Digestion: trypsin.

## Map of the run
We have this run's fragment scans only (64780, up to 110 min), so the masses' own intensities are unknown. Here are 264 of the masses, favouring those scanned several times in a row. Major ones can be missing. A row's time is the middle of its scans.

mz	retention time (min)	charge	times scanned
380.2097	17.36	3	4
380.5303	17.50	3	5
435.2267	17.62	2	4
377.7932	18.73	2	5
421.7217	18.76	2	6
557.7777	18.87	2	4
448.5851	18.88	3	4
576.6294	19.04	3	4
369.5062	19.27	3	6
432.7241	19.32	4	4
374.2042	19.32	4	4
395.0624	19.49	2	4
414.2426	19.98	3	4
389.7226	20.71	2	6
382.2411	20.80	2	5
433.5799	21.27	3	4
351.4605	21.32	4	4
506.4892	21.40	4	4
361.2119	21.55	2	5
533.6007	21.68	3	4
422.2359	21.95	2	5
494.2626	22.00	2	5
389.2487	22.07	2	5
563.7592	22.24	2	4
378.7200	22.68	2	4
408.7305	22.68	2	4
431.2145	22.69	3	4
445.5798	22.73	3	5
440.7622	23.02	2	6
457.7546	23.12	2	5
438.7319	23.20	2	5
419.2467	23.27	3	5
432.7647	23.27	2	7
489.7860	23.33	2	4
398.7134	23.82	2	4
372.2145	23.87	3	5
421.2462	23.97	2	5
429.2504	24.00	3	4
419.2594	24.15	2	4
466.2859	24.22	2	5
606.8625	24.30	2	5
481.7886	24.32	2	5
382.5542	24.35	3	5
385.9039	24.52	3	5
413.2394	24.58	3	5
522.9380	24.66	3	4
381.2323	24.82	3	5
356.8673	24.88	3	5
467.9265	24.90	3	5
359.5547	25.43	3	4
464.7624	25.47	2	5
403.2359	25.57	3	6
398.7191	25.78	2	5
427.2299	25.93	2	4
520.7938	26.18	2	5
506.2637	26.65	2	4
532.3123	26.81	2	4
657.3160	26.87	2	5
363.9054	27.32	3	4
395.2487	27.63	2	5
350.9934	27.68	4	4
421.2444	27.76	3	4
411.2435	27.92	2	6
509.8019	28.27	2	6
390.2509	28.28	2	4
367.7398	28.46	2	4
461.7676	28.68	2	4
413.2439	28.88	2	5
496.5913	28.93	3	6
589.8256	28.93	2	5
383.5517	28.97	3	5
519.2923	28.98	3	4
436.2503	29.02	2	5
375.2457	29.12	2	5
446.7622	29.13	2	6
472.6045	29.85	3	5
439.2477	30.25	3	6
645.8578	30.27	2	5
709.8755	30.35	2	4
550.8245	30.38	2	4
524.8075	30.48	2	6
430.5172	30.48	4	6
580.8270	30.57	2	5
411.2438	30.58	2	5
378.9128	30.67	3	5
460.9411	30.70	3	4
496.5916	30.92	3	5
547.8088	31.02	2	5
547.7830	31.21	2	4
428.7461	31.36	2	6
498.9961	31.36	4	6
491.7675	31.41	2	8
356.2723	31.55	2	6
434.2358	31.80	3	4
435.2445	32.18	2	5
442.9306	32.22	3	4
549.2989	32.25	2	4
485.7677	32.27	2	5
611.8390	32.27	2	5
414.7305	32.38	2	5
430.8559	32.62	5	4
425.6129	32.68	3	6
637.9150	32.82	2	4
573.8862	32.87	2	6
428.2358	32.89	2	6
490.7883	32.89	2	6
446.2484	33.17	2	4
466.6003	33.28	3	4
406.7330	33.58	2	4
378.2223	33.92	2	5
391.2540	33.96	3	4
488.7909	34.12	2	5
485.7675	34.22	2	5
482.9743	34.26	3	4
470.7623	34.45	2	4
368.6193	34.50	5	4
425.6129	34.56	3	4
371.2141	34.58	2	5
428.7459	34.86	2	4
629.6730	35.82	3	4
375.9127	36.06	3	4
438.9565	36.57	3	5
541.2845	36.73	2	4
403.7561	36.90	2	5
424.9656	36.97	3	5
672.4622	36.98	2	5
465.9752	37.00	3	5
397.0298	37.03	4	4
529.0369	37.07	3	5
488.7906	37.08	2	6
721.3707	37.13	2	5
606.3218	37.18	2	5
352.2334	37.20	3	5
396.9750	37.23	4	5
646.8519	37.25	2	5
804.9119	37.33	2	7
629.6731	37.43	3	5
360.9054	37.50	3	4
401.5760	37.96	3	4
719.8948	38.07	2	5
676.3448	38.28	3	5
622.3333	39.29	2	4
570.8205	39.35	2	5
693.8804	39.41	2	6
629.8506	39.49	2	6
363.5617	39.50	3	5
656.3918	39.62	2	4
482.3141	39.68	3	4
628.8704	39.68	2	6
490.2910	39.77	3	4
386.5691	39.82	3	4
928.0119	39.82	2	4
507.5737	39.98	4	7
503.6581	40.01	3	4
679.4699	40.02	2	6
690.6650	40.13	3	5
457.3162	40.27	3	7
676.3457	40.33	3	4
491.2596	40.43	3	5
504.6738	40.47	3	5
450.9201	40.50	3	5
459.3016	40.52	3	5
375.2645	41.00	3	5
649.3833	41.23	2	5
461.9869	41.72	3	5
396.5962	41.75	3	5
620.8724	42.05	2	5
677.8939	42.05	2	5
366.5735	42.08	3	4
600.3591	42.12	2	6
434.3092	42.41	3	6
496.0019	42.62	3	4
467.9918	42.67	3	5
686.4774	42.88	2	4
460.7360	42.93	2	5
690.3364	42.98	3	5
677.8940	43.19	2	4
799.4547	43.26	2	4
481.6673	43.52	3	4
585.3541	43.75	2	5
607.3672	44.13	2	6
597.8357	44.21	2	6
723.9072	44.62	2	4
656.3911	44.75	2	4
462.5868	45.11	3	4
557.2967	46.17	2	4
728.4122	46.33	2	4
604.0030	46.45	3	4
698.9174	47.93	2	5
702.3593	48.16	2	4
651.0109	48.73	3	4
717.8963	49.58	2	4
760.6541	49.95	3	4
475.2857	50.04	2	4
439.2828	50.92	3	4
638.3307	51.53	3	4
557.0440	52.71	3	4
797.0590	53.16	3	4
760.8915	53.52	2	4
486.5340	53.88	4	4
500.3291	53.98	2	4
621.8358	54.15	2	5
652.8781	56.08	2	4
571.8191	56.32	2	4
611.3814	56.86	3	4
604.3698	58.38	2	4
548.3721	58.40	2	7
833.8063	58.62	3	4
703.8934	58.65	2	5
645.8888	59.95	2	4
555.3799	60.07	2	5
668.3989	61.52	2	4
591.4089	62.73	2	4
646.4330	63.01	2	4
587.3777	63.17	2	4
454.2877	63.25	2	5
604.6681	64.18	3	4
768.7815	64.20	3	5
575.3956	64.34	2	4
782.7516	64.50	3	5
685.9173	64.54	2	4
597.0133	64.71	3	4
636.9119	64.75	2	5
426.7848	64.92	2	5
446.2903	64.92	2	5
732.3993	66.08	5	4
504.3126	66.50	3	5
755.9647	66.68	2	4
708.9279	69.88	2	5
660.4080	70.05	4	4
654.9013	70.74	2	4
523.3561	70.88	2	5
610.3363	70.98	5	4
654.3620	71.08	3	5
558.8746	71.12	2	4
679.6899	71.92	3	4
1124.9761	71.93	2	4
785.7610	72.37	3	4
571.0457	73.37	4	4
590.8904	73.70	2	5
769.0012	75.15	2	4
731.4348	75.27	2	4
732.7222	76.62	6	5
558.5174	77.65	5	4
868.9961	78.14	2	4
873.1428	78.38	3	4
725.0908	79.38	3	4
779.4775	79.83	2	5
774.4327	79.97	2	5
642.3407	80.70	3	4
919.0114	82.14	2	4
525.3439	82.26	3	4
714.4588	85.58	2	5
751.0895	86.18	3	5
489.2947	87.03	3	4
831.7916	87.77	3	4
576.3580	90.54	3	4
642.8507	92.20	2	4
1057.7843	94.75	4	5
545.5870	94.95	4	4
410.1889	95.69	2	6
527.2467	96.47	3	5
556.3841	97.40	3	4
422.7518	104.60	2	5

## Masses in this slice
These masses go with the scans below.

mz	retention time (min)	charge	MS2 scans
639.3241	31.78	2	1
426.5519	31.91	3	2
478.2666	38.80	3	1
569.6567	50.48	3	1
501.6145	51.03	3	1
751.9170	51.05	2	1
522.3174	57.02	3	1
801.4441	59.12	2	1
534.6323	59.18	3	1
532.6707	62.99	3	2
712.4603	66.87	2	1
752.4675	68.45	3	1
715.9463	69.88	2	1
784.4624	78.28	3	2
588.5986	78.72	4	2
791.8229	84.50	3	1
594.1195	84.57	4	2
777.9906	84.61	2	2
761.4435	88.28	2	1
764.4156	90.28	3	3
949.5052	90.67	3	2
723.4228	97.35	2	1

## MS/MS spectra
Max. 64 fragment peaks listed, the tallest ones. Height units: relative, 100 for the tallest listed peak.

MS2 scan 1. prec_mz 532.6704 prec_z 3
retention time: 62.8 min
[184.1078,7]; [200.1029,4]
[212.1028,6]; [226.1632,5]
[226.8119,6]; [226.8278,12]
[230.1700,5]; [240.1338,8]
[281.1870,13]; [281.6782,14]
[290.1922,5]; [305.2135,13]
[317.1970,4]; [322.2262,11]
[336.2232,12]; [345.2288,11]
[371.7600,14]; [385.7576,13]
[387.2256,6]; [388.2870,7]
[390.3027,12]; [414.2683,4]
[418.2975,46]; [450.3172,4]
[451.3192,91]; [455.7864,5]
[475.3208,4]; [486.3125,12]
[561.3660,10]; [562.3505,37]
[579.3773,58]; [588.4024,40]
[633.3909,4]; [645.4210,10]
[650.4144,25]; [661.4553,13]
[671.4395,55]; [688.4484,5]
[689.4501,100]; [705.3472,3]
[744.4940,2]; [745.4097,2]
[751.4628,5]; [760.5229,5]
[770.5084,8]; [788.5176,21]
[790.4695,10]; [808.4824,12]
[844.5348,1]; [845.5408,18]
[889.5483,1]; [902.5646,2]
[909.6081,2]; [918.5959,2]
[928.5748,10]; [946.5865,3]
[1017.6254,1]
Candidate: [+304.2071]-LIGTVGTAQK[+304.2071] (99%)
Annotation: internal-AQ at 200.1029, y1^2+ at 226.1632, y2-NH3^2+ at 281.6782, y2^2+ at 290.1922, intact tag at 305.2135, y3-NH3^2+ at 317.1970, a1 at 390.3027, b1 at 418.2975, y1 at 451.3192, y2-H2O at 561.3660, y2-NH3 at 562.3505, y2 at 579.3773, b3 at 588.4024, y3-NH3 at 633.3909, y3 at 650.4144, a4 at 661.4553, b4-H2O at 671.4395, b4 at 689.4501, y4 at 751.4628, a5 at 760.5229, b5-H2O at 770.5084, b5 at 788.5176, y5-H2O at 790.4695, y5 at 808.4824, b6 at 845.5408, y6-H2O at 889.5483, a7 at 918.5959, b7-H2O at 928.5748, b7 at 946.5865, b8 at 1017.6254

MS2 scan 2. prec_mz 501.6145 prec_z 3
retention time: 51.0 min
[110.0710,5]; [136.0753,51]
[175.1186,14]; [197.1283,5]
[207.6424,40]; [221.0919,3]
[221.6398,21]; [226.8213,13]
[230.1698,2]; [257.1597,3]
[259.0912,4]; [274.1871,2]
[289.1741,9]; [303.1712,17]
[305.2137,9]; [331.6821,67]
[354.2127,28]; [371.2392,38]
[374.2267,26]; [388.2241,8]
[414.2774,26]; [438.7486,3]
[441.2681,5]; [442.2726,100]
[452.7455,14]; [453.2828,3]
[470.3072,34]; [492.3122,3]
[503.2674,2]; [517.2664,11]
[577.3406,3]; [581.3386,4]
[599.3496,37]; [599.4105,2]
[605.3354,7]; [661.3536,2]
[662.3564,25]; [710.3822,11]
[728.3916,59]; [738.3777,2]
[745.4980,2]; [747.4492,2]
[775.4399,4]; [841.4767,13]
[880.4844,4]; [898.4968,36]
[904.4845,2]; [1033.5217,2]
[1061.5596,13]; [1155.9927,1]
Candidate: [+304.2071]-HYGIEEVPVR (99%)
Annotation: imm. H at 110.0710, imm. Y at 136.0753, y1 at 175.1186, internal-VP at 197.1283, internal-YG at 221.0919, b1^2+ at 221.6398, y2-NH3 at 257.1597, internal-EE at 259.0912, y2 at 274.1871, b2^2+ at 303.1712, intact tag at 305.2137, b3^2+ at 331.6821, y3-NH3 at 354.2127, y3 at 371.2392, b4^2+ at 388.2241, a1 at 414.2774, b1 at 442.2726, b5^2+ at 452.7455, y4-NH3 at 453.2828, y4 at 470.3072, b6^2+ at 517.2664, a2 at 577.3406, y5-H2O at 581.3386, y5 at 599.3496, b2 at 605.3354, b3 at 662.3564, y6-H2O at 710.3822, y6 at 728.3916, a4 at 747.4492, b4 at 775.4399, y7 at 841.4767, y8-H2O at 880.4844, y8 at 898.4968, b5 at 904.4845, b6 at 1033.5217, y9 at 1061.5596

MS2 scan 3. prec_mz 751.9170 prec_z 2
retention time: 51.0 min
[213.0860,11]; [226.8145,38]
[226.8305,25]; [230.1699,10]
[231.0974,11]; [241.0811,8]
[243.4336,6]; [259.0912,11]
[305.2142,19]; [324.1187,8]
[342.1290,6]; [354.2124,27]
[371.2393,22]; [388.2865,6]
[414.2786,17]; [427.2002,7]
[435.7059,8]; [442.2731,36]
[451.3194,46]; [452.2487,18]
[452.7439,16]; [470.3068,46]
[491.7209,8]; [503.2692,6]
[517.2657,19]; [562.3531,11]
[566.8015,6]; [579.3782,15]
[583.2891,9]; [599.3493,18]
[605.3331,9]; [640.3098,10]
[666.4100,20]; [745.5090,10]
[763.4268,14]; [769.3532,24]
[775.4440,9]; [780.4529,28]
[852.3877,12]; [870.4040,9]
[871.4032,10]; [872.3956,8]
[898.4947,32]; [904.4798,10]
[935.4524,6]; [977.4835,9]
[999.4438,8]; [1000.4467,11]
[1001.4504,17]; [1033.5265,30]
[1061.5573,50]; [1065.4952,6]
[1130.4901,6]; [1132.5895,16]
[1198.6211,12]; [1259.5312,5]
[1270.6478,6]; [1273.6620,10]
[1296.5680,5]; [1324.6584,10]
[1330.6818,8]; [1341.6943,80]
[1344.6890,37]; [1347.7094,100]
The same neutral mass as scan 2, in a different charge state and at about the same time. Shared peaks include that scan's b5^2+, b6, b6^2+, y3, y4, y5, y8 and y9.
Candidate: [+304.2071]-HYGIEEVPVR (99%)
Annotation: intact tag at 305.2142, y3-NH3 at 354.2124, y3 at 371.2393, a1 at 414.2786, b1 at 442.2731, b5^2+ at 452.7439, y4 at 470.3068, b6^2+ at 517.2657, b7^2+ at 566.8015, y5 at 599.3493, b2 at 605.3331, b4 at 775.4440, y8 at 898.4947, b5 at 904.4798, b6 at 1033.5265, y9 at 1061.5573, b7 at 1132.5895
Apparently also in the isolation window: [+304.2071]-M[+15.9949]MGETEEETLNSQK[+304.2071] [z=3] - y1 at 451.3194, y2 at 579.3782, b2 at 583.2891, b3 at 640.3098, y3 at 666.4100, b4 at 769.3532, y4 at 780.4529, b5 at 870.4040, b6 at 999.4438

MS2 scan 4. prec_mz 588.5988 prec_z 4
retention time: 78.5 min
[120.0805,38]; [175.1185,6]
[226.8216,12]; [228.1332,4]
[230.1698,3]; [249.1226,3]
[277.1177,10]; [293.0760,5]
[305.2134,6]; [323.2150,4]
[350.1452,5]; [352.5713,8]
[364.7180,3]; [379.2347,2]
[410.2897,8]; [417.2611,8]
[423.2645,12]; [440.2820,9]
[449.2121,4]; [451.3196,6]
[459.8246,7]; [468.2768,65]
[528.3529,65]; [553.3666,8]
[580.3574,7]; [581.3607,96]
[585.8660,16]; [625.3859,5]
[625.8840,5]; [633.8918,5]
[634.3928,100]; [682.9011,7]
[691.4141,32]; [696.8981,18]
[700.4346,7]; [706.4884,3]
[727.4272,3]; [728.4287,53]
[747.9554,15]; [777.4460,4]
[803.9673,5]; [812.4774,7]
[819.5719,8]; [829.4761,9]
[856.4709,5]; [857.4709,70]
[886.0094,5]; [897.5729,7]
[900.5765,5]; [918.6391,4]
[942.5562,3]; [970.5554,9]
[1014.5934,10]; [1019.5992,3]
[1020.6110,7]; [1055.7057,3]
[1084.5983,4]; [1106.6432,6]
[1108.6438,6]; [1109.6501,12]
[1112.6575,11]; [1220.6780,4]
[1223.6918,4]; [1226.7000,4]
Candidate: [+304.2071]-YIFELNPDHVLVK[+304.2071]R (99%)
Annotation: imm. F at 120.0805, y1 at 175.1185, internal-LN at 228.1332, internal-FE-CO at 249.1226, internal-FE at 277.1177, intact tag at 305.2134, internal-PDH at 350.1452, y6^3+ at 352.5713, y4^2+ at 410.2897, y8^3+ at 423.2645, a1 at 440.2820, internal-PDHV at 449.2121, y5^2+ at 459.8246, b1 at 468.2768, y6^2+ at 528.3529, a2 at 553.3666, b2 at 581.3607, y7^2+ at 585.8660, y8-H2O^2+ at 625.3859, y8-NH3^2+ at 625.8840, y8^2+ at 634.3928, y9-NH3^2+ at 682.9011, y9^2+ at 691.4141, a3 at 700.4346, y3 at 706.4884, b3 at 728.4287, y10^2+ at 747.9554, y11-NH3^2+ at 803.9673, y11^2+ at 812.4774, y4 at 819.5719, a4 at 829.4761, b4 at 857.4709, y12^2+ at 886.0094, y5 at 918.6391, y13^2+ at 942.5562, b5 at 970.5554, y6 at 1055.7057, b6 at 1084.5983

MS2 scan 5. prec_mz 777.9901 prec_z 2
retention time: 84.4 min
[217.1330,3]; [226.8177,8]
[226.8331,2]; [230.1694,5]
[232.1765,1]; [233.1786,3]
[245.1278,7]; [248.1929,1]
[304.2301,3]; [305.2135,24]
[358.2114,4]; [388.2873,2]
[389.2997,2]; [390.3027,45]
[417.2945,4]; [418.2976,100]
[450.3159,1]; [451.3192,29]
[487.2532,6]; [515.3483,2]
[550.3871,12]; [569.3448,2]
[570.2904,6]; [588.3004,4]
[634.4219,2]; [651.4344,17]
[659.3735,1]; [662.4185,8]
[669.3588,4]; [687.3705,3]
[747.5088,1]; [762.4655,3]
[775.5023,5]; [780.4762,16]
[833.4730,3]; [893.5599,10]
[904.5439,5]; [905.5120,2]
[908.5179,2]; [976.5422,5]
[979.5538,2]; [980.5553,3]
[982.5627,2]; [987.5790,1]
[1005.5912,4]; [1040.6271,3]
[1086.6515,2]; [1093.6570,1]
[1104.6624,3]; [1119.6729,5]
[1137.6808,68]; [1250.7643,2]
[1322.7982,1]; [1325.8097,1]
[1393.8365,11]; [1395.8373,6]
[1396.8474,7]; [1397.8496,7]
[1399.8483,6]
Candidate: [+304.2071]-IPFIETVK[+304.2071] (99%)
Annotation: internal-PF-CO at 217.1330, internal-PF at 245.1278, intact tag at 305.2135, internal-PFI at 358.2114, a1 at 390.3027, b1 at 418.2976, y1 at 451.3192, internal-PFIE at 487.2532, b2 at 515.3483, y2 at 550.3871, y7^2+ at 569.3448, internal-PFIET at 588.3004, a3 at 634.4219, y3 at 651.4344, b3 at 662.4185, internal-PFIETV at 687.3705, a4 at 747.5088, y4-H2O at 762.4655, b4 at 775.5023, y4 at 780.4762, y5 at 893.5599, b5 at 904.5439, b6-H2O at 987.5790, b6 at 1005.5912, y6 at 1040.6271, b7-H2O at 1086.6515, b7 at 1104.6624, y7-H2O at 1119.6729, y7 at 1137.6808

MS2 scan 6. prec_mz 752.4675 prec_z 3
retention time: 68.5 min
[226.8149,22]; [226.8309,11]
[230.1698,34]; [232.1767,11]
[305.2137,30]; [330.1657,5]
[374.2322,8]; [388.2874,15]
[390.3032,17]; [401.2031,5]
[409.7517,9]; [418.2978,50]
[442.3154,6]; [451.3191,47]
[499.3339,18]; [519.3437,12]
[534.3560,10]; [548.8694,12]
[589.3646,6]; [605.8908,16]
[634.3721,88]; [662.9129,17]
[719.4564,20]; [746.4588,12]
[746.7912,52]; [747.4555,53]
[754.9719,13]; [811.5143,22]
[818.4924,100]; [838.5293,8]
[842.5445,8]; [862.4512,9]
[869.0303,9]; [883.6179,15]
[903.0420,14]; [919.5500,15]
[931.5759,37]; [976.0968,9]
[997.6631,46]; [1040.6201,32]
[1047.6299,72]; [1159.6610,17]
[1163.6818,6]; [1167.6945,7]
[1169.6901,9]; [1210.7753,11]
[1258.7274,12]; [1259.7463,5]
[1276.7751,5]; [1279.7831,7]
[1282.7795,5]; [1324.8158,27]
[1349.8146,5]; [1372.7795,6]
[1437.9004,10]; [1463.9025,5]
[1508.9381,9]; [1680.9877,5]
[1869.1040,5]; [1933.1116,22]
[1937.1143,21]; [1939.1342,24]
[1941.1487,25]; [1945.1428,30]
Candidate: [+304.2071]-LTDLAINNVNK[+304.2071]K[+304.2071] (50%) or [+304.2071]-LTDLALNNVNK[+304.2071]K[+304.2071] (50%)
Annotation for the first candidate: intact tag at 305.2137, internal-TDL at 330.1657, a1 at 390.3032, internal-TDLA at 401.2031, b1 at 418.2978, y2^2+ at 442.3154, y1 at 451.3191, y3^2+ at 499.3339, b2 at 519.3437, y4^2+ at 548.8694, y5^2+ at 605.8908, b3 at 634.3721, y6^2+ at 662.9129, y7^2+ at 719.4564, parent-H2O^3+ at 746.4588, parent-NH3^3+ at 746.7912, b4 at 747.4555, y8^2+ at 754.9719, y9^2+ at 811.5143, b5 at 818.4924, y10^2+ at 869.0303, y2 at 883.6179, b11^2+ at 903.0420, y11^2+ at 919.5500, b6 at 931.5759, y3 at 997.6631, b8 at 1159.6610, y5 at 1210.7753, b9 at 1258.7274, y6 at 1324.8158, b10 at 1372.7795, y7 at 1437.9004, y8 at 1508.9381

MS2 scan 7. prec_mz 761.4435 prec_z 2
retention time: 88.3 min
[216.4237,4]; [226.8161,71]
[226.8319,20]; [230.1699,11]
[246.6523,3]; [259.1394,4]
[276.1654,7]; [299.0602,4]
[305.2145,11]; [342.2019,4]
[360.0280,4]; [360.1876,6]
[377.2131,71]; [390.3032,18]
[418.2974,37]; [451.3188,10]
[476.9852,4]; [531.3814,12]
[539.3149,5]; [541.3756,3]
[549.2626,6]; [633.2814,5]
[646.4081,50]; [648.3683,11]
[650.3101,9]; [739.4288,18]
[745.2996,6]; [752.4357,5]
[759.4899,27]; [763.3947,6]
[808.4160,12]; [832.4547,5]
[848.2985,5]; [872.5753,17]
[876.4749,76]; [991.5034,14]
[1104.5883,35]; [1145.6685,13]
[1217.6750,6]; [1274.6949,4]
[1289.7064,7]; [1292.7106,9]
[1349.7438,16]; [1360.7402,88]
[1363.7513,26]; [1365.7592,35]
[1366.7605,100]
Candidate: [+304.2071]-ILDLITGDTTR (99%)
Annotation: y2-NH3 at 259.1394, y2 at 276.1654, intact tag at 305.2145, internal-LDL at 342.2019, y3-NH3 at 360.1876, y3 at 377.2131, a1 at 390.3032, b1 at 418.2974, b2 at 531.3814, y5 at 549.2626, y6-NH3 at 633.2814, b3 at 646.4081, y6 at 650.3101, parent-H2O^2+ at 752.4357, b4 at 759.4899, y7 at 763.3947, b5 at 872.5753, y8 at 876.4749, y9 at 991.5034, y10 at 1104.5883, b8 at 1145.6685

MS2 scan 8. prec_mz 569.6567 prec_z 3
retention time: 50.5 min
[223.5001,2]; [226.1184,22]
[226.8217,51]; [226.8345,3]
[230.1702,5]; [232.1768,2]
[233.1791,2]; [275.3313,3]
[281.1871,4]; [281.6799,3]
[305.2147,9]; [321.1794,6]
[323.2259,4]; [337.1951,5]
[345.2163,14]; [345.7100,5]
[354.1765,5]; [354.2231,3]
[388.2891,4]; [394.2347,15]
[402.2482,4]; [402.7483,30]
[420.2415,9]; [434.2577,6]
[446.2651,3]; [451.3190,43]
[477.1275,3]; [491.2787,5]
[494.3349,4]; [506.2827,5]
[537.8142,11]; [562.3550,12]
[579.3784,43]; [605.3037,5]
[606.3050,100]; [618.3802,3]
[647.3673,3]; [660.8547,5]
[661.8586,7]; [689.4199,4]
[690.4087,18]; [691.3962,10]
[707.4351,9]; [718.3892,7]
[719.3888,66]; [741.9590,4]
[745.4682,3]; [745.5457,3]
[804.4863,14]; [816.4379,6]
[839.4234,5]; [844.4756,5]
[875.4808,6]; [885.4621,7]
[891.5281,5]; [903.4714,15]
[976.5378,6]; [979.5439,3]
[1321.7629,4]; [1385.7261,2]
Candidate: [+304.2071]-DADLPSPQQK[+304.2071] (99%)
Annotation: internal-PQ at 226.1184, y2-NH3^2+ at 281.6799, intact tag at 305.2147, y3-NH3^2+ at 345.7100, internal-PQQ at 354.1765, y3^2+ at 354.2231, y4-NH3^2+ at 394.2347, y4^2+ at 402.7483, b1 at 420.2415, y5^2+ at 446.2651, y1 at 451.3190, b2 at 491.2787, y2-NH3 at 562.3550, y2 at 579.3784, b3 at 606.3050, y3-NH3 at 690.4087, a4 at 691.3962, y3 at 707.4351, b4 at 719.3888, y4 at 804.4863, b5 at 816.4379, a6 at 875.4808, b6-H2O at 885.4621, y5 at 891.5281, b6 at 903.4714

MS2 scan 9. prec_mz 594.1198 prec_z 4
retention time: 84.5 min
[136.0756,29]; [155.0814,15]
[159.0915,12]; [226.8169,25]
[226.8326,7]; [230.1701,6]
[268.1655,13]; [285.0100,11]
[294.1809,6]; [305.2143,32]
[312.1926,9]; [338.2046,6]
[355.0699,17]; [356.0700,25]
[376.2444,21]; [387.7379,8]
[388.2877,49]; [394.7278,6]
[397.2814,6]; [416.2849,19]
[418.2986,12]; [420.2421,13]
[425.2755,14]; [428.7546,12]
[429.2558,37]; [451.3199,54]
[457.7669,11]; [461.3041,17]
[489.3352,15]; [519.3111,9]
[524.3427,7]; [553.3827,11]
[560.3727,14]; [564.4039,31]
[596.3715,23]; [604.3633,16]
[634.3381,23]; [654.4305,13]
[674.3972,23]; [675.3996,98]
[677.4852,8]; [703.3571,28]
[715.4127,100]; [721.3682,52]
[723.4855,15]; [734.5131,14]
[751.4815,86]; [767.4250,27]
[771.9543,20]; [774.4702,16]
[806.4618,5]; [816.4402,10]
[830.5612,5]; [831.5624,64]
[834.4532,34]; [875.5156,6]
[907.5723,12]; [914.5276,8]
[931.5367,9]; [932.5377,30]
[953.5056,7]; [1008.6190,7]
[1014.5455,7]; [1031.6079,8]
Candidate: [+304.2071]-DVDSIYK[+304.2071]IPGLLK[+304.2071] (99%)
Annotation: imm. Y at 136.0756, internal-IPG at 268.1655, intact tag at 305.2143, y5^2+ at 416.2849, b1 at 420.2421, y1 at 451.3199, b2 at 519.3111, y2 at 564.4039, b3 at 634.3381, y3 at 677.4852, b4-H2O at 703.3571, b7^2+ at 715.4127, b4 at 721.3682, y4 at 734.5131, b8^2+ at 771.9543, a5 at 806.4618, b5-H2O at 816.4402, y5 at 831.5624, b5 at 834.4532

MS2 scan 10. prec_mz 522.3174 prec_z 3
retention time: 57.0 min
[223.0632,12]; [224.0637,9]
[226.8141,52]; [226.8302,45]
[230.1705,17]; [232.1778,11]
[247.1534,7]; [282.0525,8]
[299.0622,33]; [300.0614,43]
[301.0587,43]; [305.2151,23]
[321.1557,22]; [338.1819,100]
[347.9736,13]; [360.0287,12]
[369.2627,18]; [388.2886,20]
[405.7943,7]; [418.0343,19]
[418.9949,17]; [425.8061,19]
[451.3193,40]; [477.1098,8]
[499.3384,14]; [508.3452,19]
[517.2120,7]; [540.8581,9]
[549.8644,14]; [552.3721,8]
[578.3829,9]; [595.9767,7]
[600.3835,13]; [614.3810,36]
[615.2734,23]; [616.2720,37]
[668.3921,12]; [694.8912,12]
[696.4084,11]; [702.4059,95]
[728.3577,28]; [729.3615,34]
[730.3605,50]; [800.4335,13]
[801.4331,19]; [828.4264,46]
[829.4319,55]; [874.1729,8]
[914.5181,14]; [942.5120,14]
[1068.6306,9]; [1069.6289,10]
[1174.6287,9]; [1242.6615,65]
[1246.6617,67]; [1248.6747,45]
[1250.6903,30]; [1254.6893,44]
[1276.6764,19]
Candidate: [+304.2071]-K[+304.2071]IFTEYR (95%)
Annotation: intact tag at 305.2151, y2-NH3 at 321.1557, y2 at 338.1819, b1^2+ at 369.2627, b2^2+ at 425.8061, b3^2+ at 499.3384, b4-H2O^2+ at 540.8581, b4^2+ at 549.8644, b5^2+ at 614.3810, y6 at 828.4264

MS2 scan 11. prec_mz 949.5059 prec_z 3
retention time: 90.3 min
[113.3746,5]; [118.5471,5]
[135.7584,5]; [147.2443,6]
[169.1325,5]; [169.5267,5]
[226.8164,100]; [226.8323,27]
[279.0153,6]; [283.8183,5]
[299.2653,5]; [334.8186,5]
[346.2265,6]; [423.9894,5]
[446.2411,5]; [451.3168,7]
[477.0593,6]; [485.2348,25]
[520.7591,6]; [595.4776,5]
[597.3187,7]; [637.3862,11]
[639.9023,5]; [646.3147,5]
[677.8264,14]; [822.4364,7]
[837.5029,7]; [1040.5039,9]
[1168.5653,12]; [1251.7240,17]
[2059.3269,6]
Candidate: [+304.2071]-EYPQM[+15.9949]AQWLQPVFASLDAK[+304.2071] (90%)
Annotation: y1 at 451.3168, b2 at 597.3187, y3 at 637.3862, b4 at 822.4364, y5 at 837.5029, b6 at 1040.5039, b7 at 1168.5653, y9 at 1251.7240

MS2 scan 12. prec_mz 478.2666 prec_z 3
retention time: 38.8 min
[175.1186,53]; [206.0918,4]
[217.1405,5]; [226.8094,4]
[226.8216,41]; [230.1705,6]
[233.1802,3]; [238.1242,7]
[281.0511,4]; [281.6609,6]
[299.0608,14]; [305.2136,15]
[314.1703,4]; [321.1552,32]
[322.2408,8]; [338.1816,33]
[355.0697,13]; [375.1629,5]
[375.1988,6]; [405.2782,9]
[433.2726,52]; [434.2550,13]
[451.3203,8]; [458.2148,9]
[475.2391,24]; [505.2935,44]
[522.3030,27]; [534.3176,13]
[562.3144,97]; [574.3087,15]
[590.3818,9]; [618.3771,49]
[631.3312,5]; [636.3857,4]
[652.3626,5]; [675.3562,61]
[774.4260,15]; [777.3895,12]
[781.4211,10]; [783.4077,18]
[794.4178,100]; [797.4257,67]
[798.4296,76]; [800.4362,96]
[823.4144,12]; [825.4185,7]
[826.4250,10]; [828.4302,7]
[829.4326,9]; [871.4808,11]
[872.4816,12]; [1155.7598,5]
Candidate: [+304.2071]-QEPVTVHYR (99%)
Annotation: y1 at 175.1186, y3^2+ at 238.1242, intact tag at 305.2136, y2-NH3 at 321.1552, y2 at 338.1816, a1 at 405.2782, b1 at 433.2726, y3-NH3 at 458.2148, y3 at 475.2391, a2 at 534.3176, b2 at 562.3144, y4 at 574.3087, y5 at 675.3562, y6 at 774.4260, y7 at 871.4808, y7 iso1 at 872.4816

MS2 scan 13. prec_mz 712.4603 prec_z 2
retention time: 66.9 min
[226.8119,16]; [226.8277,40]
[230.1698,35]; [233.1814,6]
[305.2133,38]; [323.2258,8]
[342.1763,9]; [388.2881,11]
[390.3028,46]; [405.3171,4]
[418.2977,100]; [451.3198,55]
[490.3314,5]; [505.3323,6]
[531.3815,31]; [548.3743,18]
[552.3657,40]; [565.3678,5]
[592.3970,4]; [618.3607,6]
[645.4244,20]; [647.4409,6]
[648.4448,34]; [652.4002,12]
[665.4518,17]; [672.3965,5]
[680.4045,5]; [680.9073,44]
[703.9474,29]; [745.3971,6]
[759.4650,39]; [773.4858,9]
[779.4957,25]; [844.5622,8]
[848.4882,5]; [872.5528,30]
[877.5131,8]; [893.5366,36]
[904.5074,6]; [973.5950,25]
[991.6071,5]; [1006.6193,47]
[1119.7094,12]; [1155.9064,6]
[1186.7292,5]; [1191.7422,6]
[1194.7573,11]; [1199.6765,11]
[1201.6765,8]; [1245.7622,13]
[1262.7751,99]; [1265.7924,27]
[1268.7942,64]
Candidate: [+304.2071]-IINNLTK[+304.2071] (99%)
Annotation: intact tag at 305.2133, internal-INN at 342.1763, a1 at 390.3028, b1 at 418.2977, y1 at 451.3198, b2 at 531.3815, y2 at 552.3657, b3 at 645.4244, y3-H2O at 647.4409, y3 at 665.4518, parent-NH3^2+ at 703.9474, b4 at 759.4650, y4 at 779.4957, b5 at 872.5528, y5 at 893.5366, b6 at 973.5950, y6 at 1006.6193

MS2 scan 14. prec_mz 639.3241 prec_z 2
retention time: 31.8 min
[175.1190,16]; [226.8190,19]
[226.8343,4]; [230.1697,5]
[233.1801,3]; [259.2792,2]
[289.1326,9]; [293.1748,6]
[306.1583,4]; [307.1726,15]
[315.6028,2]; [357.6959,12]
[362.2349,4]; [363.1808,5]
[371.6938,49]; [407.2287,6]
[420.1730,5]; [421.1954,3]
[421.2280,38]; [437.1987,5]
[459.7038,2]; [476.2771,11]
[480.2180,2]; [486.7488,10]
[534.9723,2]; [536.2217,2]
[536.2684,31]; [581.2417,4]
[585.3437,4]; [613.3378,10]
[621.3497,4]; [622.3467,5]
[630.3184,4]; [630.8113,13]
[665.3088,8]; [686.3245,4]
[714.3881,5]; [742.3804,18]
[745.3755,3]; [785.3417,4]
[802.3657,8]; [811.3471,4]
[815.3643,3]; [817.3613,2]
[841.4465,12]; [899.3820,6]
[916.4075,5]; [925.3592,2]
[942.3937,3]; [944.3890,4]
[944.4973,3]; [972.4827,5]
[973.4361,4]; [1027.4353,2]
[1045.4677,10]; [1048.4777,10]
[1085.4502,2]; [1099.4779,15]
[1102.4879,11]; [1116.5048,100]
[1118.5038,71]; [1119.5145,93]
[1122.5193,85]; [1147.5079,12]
Candidate: [+304.2071]-GNHEVMMR (99%)
Annotation: y1 at 175.1190, y2-NH3 at 289.1326, y2 at 306.1583, b1 at 362.2349, b4-NH3^2+ at 363.1808, b4^2+ at 371.6938, y3-NH3 at 420.1730, b5^2+ at 421.2280, y3 at 437.1987, b2 at 476.2771, internal-NHEV at 480.2180, b6^2+ at 486.7488, y4 at 536.2684, a3 at 585.3437, b3 at 613.3378, parent-H2O^2+ at 630.3184, parent-NH3^2+ at 630.8113, y5 at 665.3088, a4 at 714.3881, b4 at 742.3804, y6-NH3 at 785.3417, y6 at 802.3657, b5 at 841.4465, y7-NH3 at 899.3820, y7 at 916.4075, a6 at 944.4973, b6 at 972.4827

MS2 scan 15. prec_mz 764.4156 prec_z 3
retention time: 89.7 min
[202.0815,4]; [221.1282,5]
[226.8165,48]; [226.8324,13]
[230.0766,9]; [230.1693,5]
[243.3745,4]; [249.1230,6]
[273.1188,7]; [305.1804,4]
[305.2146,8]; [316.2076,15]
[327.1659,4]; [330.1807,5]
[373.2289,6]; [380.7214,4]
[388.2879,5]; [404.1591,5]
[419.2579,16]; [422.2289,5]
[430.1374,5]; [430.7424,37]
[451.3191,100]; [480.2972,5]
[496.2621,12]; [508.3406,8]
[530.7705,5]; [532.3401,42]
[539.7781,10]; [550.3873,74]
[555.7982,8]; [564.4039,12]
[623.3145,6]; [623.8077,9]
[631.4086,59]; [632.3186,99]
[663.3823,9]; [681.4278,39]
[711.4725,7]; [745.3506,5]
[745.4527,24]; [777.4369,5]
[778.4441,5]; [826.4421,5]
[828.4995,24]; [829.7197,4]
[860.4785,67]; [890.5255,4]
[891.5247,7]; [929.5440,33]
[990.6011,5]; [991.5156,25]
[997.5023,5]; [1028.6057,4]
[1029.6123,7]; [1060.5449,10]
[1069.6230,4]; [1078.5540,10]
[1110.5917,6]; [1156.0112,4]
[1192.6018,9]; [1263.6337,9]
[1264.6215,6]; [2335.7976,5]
Candidate: [+304.2071]-NLVNDMSNAVTFMVK[+304.2071] (99%)
Annotation: internal-SN at 202.0815, internal-TF-CO at 221.1282, internal-ND at 230.0766, internal-TF at 249.1230, internal-SNA at 273.1188, intact tag at 305.2146, internal-MSNA at 404.1591, b1 at 419.2579, y1 at 451.3191, b2 at 532.3401, y2 at 550.3873, b3 at 631.4086, y3 at 681.4278, b4 at 745.4527, y4 at 828.4995, b5 at 860.4785, y5 at 929.5440, b6 at 991.5156, y6 at 1028.6057, b7-H2O at 1060.5449, b7 at 1078.5540, b8 at 1192.6018, b9 at 1263.6337

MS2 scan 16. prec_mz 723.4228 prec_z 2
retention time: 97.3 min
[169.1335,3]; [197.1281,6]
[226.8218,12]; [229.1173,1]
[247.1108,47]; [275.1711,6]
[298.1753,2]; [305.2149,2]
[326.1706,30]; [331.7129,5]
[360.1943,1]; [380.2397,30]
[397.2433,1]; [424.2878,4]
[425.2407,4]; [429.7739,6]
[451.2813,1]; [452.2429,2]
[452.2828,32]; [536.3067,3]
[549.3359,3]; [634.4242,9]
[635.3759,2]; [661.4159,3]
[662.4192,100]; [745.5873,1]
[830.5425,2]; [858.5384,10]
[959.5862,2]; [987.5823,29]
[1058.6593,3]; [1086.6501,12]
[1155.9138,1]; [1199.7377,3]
Candidate: [+304.2071]-FPLPVEVIPM (99%)
Annotation: internal-PV-CO at 169.1335, internal-PV at 197.1281, internal-VE at 229.1173, y2 at 247.1108, intact tag at 305.2149, internal-PVE at 326.1706, y3 at 360.1943, a1 at 424.2878, internal-PVEV at 425.2407, b1 at 452.2828, internal-PLPVE at 536.3067, b2 at 549.3359, a3 at 634.4242, internal-PLPVEV at 635.3759, b3 at 662.4192, a5 at 830.5425, b5 at 858.5384, a6 at 959.5862, b6 at 987.5823, a7 at 1058.6593, b7 at 1086.6501, b8 at 1199.7377

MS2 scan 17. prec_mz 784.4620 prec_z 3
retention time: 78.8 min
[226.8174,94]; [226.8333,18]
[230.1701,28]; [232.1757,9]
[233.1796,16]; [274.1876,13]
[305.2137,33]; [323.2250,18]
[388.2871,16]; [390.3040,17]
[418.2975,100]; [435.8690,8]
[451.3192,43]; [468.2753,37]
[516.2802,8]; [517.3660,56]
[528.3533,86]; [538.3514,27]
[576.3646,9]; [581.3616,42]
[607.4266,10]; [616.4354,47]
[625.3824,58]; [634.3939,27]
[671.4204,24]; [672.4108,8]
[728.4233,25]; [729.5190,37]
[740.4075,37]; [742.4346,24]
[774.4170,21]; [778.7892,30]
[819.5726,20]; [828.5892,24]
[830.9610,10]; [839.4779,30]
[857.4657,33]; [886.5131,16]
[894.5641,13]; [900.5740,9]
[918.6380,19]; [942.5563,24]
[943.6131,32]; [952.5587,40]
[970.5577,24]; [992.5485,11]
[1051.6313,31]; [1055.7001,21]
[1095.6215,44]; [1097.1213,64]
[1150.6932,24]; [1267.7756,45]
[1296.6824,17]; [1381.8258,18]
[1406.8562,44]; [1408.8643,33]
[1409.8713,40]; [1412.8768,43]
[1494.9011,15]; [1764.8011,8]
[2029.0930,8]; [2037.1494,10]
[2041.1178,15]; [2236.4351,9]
Same neutral mass as scan 4, in a different charge state and at about the same time. Shared peaks include that scan's b4, b5, y4, y5, y6, y6^2+, y8^2+ and y13^2+.
Candidate: [+304.2071]-YIFELNPDHVLVK[+304.2071]R (99%)
Annotation: intact tag at 305.2137, y5-NH3^2+ at 451.3192, b1 at 468.2753, y6^2+ at 528.3533, b2 at 581.3616, y2 at 607.4266, y8-H2O^2+ at 625.3824, y8^2+ at 634.3939, b3 at 728.4233, parent-NH3^3+ at 778.7892, y4 at 819.5726, b4 at 857.4657, y5 at 918.6380, y13^2+ at 942.5563, b5-H2O at 952.5587, b5 at 970.5577, y6 at 1055.7001, y8 at 1267.7756, b8 at 1296.6824, y9 at 1381.8258, y10 at 1494.9011
Apparently also in the isolation window: [+304.2071]-LVVLVDSSK[+304.2071] [z=2] - b2 at 517.3660, y2 at 538.3514, b3 at 616.4354, b4 at 729.5190, y4 at 740.4075, b5 at 828.5892, y5 at 839.4779, b6 at 943.6131, y7 at 1051.6313, y8 at 1150.6932

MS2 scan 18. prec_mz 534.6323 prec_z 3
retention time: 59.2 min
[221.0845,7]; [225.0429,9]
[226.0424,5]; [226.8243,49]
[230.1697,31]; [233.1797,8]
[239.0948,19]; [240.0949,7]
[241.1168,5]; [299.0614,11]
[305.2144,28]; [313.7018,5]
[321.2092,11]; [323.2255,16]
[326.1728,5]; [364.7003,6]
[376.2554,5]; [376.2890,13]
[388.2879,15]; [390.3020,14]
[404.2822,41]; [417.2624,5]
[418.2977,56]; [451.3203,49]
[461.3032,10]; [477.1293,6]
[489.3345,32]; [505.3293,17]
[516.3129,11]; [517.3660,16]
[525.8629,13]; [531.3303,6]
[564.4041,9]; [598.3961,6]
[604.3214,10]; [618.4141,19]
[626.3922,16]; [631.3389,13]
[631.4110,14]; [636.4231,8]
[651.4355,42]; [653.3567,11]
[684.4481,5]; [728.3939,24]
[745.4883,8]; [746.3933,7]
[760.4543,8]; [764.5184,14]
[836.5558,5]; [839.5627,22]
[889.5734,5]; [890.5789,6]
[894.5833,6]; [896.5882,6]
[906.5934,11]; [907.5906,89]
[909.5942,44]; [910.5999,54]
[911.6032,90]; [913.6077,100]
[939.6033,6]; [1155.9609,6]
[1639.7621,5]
Candidate: [+304.2071]-VLNENPDLVER (90%)
Annotation: intact tag at 305.2144, y6^2+ at 364.7003, a1 at 376.2890, b1 at 404.2822, y4 at 516.3129, b2 at 517.3660, y5 at 631.3389, b3 at 631.4110, y6 at 728.3939, b4 at 760.4543

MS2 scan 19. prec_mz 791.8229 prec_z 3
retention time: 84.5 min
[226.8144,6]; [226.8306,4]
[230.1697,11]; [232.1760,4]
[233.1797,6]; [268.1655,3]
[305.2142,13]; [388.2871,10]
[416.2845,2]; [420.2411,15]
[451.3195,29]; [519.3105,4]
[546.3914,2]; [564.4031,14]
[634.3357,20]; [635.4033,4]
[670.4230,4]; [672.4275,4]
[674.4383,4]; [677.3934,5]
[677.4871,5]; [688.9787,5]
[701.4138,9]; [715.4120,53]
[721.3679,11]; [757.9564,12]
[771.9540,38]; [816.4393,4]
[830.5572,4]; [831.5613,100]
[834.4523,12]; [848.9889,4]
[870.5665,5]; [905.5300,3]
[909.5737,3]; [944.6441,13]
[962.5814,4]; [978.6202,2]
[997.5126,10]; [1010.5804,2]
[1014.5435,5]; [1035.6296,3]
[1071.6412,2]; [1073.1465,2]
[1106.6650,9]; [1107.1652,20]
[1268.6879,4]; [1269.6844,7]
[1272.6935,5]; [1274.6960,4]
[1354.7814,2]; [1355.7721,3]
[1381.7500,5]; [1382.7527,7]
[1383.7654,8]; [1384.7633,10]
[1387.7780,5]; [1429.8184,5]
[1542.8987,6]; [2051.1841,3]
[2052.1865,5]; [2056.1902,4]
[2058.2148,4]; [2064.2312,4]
Same neutral mass as scan 9, at another charge and at about the same time. Shared peaks include scan 9's b5, b7^2+, b8^2+, y1, y2, y3, y5 and y5^2+.
Candidate: [+304.2071]-DVDSIYK[+304.2071]IPGLLK[+304.2071] (99%)
Annotation: internal-IPG at 268.1655, intact tag at 305.2142, y5^2+ at 416.2845, b1 at 420.2411, y1 at 451.3195, b2 at 519.3105, y2-H2O at 546.3914, y2 at 564.4031, b3 at 634.3357, y3 at 677.4871, y7^2+ at 688.9787, b7^2+ at 715.4120, b4 at 721.3679, b8^2+ at 771.9540, b5-H2O at 816.4393, y5 at 831.5613, b5 at 834.4523, b10^2+ at 848.9889, y10^2+ at 870.5665, b11^2+ at 905.5300, y6 at 944.6441, b6 at 997.5126, b7 at 1429.8184, b8 at 1542.8987

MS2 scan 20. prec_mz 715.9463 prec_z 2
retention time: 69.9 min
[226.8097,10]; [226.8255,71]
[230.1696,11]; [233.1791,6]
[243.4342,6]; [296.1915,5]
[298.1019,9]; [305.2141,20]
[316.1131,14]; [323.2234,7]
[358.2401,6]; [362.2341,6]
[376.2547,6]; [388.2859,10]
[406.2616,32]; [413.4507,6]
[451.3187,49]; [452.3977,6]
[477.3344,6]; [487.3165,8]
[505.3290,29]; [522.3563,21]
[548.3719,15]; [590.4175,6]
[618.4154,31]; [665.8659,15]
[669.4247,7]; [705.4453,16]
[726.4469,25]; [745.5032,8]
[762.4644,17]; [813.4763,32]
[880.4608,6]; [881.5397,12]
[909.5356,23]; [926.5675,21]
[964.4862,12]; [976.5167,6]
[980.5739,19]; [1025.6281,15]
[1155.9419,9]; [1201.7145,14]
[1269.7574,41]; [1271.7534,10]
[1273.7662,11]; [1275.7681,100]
Candidate: [+304.2071]-TVLSGFAK[+304.2071] (99%)
Annotation: intact tag at 305.2141, b1 at 406.2616, y1 at 451.3187, a2 at 477.3344, b2-H2O at 487.3165, b2 at 505.3290, y2 at 522.3563, a3 at 590.4175, b3 at 618.4154, y3 at 669.4247, b4 at 705.4453, y4 at 726.4469, b5 at 762.4644, y5 at 813.4763, a6 at 881.5397, b6 at 909.5356, y6 at 926.5675, b7 at 980.5739, y7 at 1025.6281

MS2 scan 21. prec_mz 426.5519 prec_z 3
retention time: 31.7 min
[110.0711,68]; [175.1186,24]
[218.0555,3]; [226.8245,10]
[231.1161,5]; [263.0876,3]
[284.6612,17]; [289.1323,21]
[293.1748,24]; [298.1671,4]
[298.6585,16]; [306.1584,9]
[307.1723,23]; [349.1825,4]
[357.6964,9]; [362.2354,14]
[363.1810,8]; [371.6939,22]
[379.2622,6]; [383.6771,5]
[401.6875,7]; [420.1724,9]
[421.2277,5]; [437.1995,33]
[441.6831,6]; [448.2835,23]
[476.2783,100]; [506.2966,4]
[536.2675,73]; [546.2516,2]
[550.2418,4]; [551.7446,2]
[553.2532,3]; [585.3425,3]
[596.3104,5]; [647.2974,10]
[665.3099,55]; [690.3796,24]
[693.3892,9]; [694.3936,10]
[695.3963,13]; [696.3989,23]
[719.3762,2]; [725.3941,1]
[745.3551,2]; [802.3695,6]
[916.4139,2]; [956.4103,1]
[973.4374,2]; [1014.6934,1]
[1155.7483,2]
Same neutral mass as scan 14, in a different charge state and at about the same time. Recurring here: that scan's b5^2+, y1, y2, y3, y4, y5, y6 and y7.
Candidate: [+304.2071]-GNHEVMMR (99%)
Annotation: imm. H at 110.0711, y1 at 175.1186, internal-VM at 231.1161, internal-MM at 263.0876, y2-NH3 at 289.1323, b3-H2O^2+ at 298.1671, b3-NH3^2+ at 298.6585, y2 at 306.1584, b3^2+ at 307.1723, b1 at 362.2354, b4-NH3^2+ at 363.1810, b4^2+ at 371.6939, y6^2+ at 401.6875, y3-NH3 at 420.1724, b5^2+ at 421.2277, y3 at 437.1995, a2 at 448.2835, b2 at 476.2783, y4 at 536.2675, a3 at 585.3425, b3-NH3 at 596.3104, y5-H2O at 647.2974, y5 at 665.3099, y6 at 802.3695, y7 at 916.4139

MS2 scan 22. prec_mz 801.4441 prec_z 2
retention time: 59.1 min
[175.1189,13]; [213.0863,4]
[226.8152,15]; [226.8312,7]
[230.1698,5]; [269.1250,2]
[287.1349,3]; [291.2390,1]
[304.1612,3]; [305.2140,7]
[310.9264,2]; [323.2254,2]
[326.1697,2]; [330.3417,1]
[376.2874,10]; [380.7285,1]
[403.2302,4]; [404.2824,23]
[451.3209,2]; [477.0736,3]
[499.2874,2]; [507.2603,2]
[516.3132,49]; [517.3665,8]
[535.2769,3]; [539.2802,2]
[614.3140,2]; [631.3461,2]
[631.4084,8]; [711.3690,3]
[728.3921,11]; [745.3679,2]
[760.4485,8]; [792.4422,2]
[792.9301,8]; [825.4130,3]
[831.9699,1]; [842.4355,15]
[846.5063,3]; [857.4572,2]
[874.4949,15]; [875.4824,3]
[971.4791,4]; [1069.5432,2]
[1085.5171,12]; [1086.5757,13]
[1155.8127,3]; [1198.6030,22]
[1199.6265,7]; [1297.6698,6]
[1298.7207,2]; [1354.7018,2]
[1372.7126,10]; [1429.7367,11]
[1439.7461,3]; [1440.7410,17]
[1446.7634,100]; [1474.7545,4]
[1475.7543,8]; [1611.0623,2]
The same neutral mass as scan 18, in a different charge state and at about the same time. Shared peaks include that scan's b1, b2, b3, b4, y4, y5 and y6.
Candidate: [+304.2071]-VLNENPDLVER (99%)
Annotation: y1 at 175.1189, internal-PD at 213.0863, y2-NH3 at 287.1349, y2 at 304.1612, intact tag at 305.2140, internal-PDL at 326.1697, a1 at 376.2874, y3 at 403.2302, b1 at 404.2824, y4-NH3 at 499.2874, y4 at 516.3132, b2 at 517.3665, y5-NH3 at 614.3140, y5 at 631.3461, b3 at 631.4084, y6-NH3 at 711.3690, y6 at 728.3921, b4 at 760.4485, parent-H2O^2+ at 792.4422, parent-NH3^2+ at 792.9301, y7-NH3 at 825.4130, y7 at 842.4355, b5 at 874.4949, y8 at 971.4791, b7-NH3 at 1069.5432, y9 at 1085.5171, b7 at 1086.5757, y10 at 1198.6030, b9 at 1298.7207

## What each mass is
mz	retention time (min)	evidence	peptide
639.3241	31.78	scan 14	[+304.2071]-GNHEVMMR
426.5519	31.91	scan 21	[+304.2071]-GNHEVMMR
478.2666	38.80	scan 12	[+304.2071]-QEPVTVHYR
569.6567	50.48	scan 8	[+304.2071]-DADLPSPQQK[+304.2071]
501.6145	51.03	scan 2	[+304.2071]-HYGIEEVPVR
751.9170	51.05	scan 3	[+304.2071]-HYGIEEVPVR
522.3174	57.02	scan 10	[+304.2071]-K[+304.2071]IFTEYR
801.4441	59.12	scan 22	[+304.2071]-VLNENPDLVER
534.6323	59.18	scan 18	[+304.2071]-VLNENPDLVER
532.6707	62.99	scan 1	[+304.2071]-LIGTVGTAQK[+304.2071]
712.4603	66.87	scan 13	[+304.2071]-IINNLTK[+304.2071]
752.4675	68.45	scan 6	[+304.2071]-LTDLAINNVNK[+304.2071]K[+304.2071] (I or L uncertain)
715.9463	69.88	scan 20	[+304.2071]-TVLSGFAK[+304.2071]
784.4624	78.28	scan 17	[+304.2071]-YIFELNPDHVLVK[+304.2071]R
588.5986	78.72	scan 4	[+304.2071]-YIFELNPDHVLVK[+304.2071]R
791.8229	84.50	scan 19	[+304.2071]-DVDSIYK[+304.2071]IPGLLK[+304.2071]
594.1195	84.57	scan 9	[+304.2071]-DVDSIYK[+304.2071]IPGLLK[+304.2071]
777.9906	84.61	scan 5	[+304.2071]-IPFIETVK[+304.2071]
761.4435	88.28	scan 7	[+304.2071]-ILDLITGDTTR
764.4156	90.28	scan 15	[+304.2071]-NLVNDMSNAVTFMVK[+304.2071]
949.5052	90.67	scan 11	[+304.2071]-EYPQM[+15.9949]AQWLQPVFASLDAK[+304.2071]
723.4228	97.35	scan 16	[+304.2071]-FPLPVEVIPM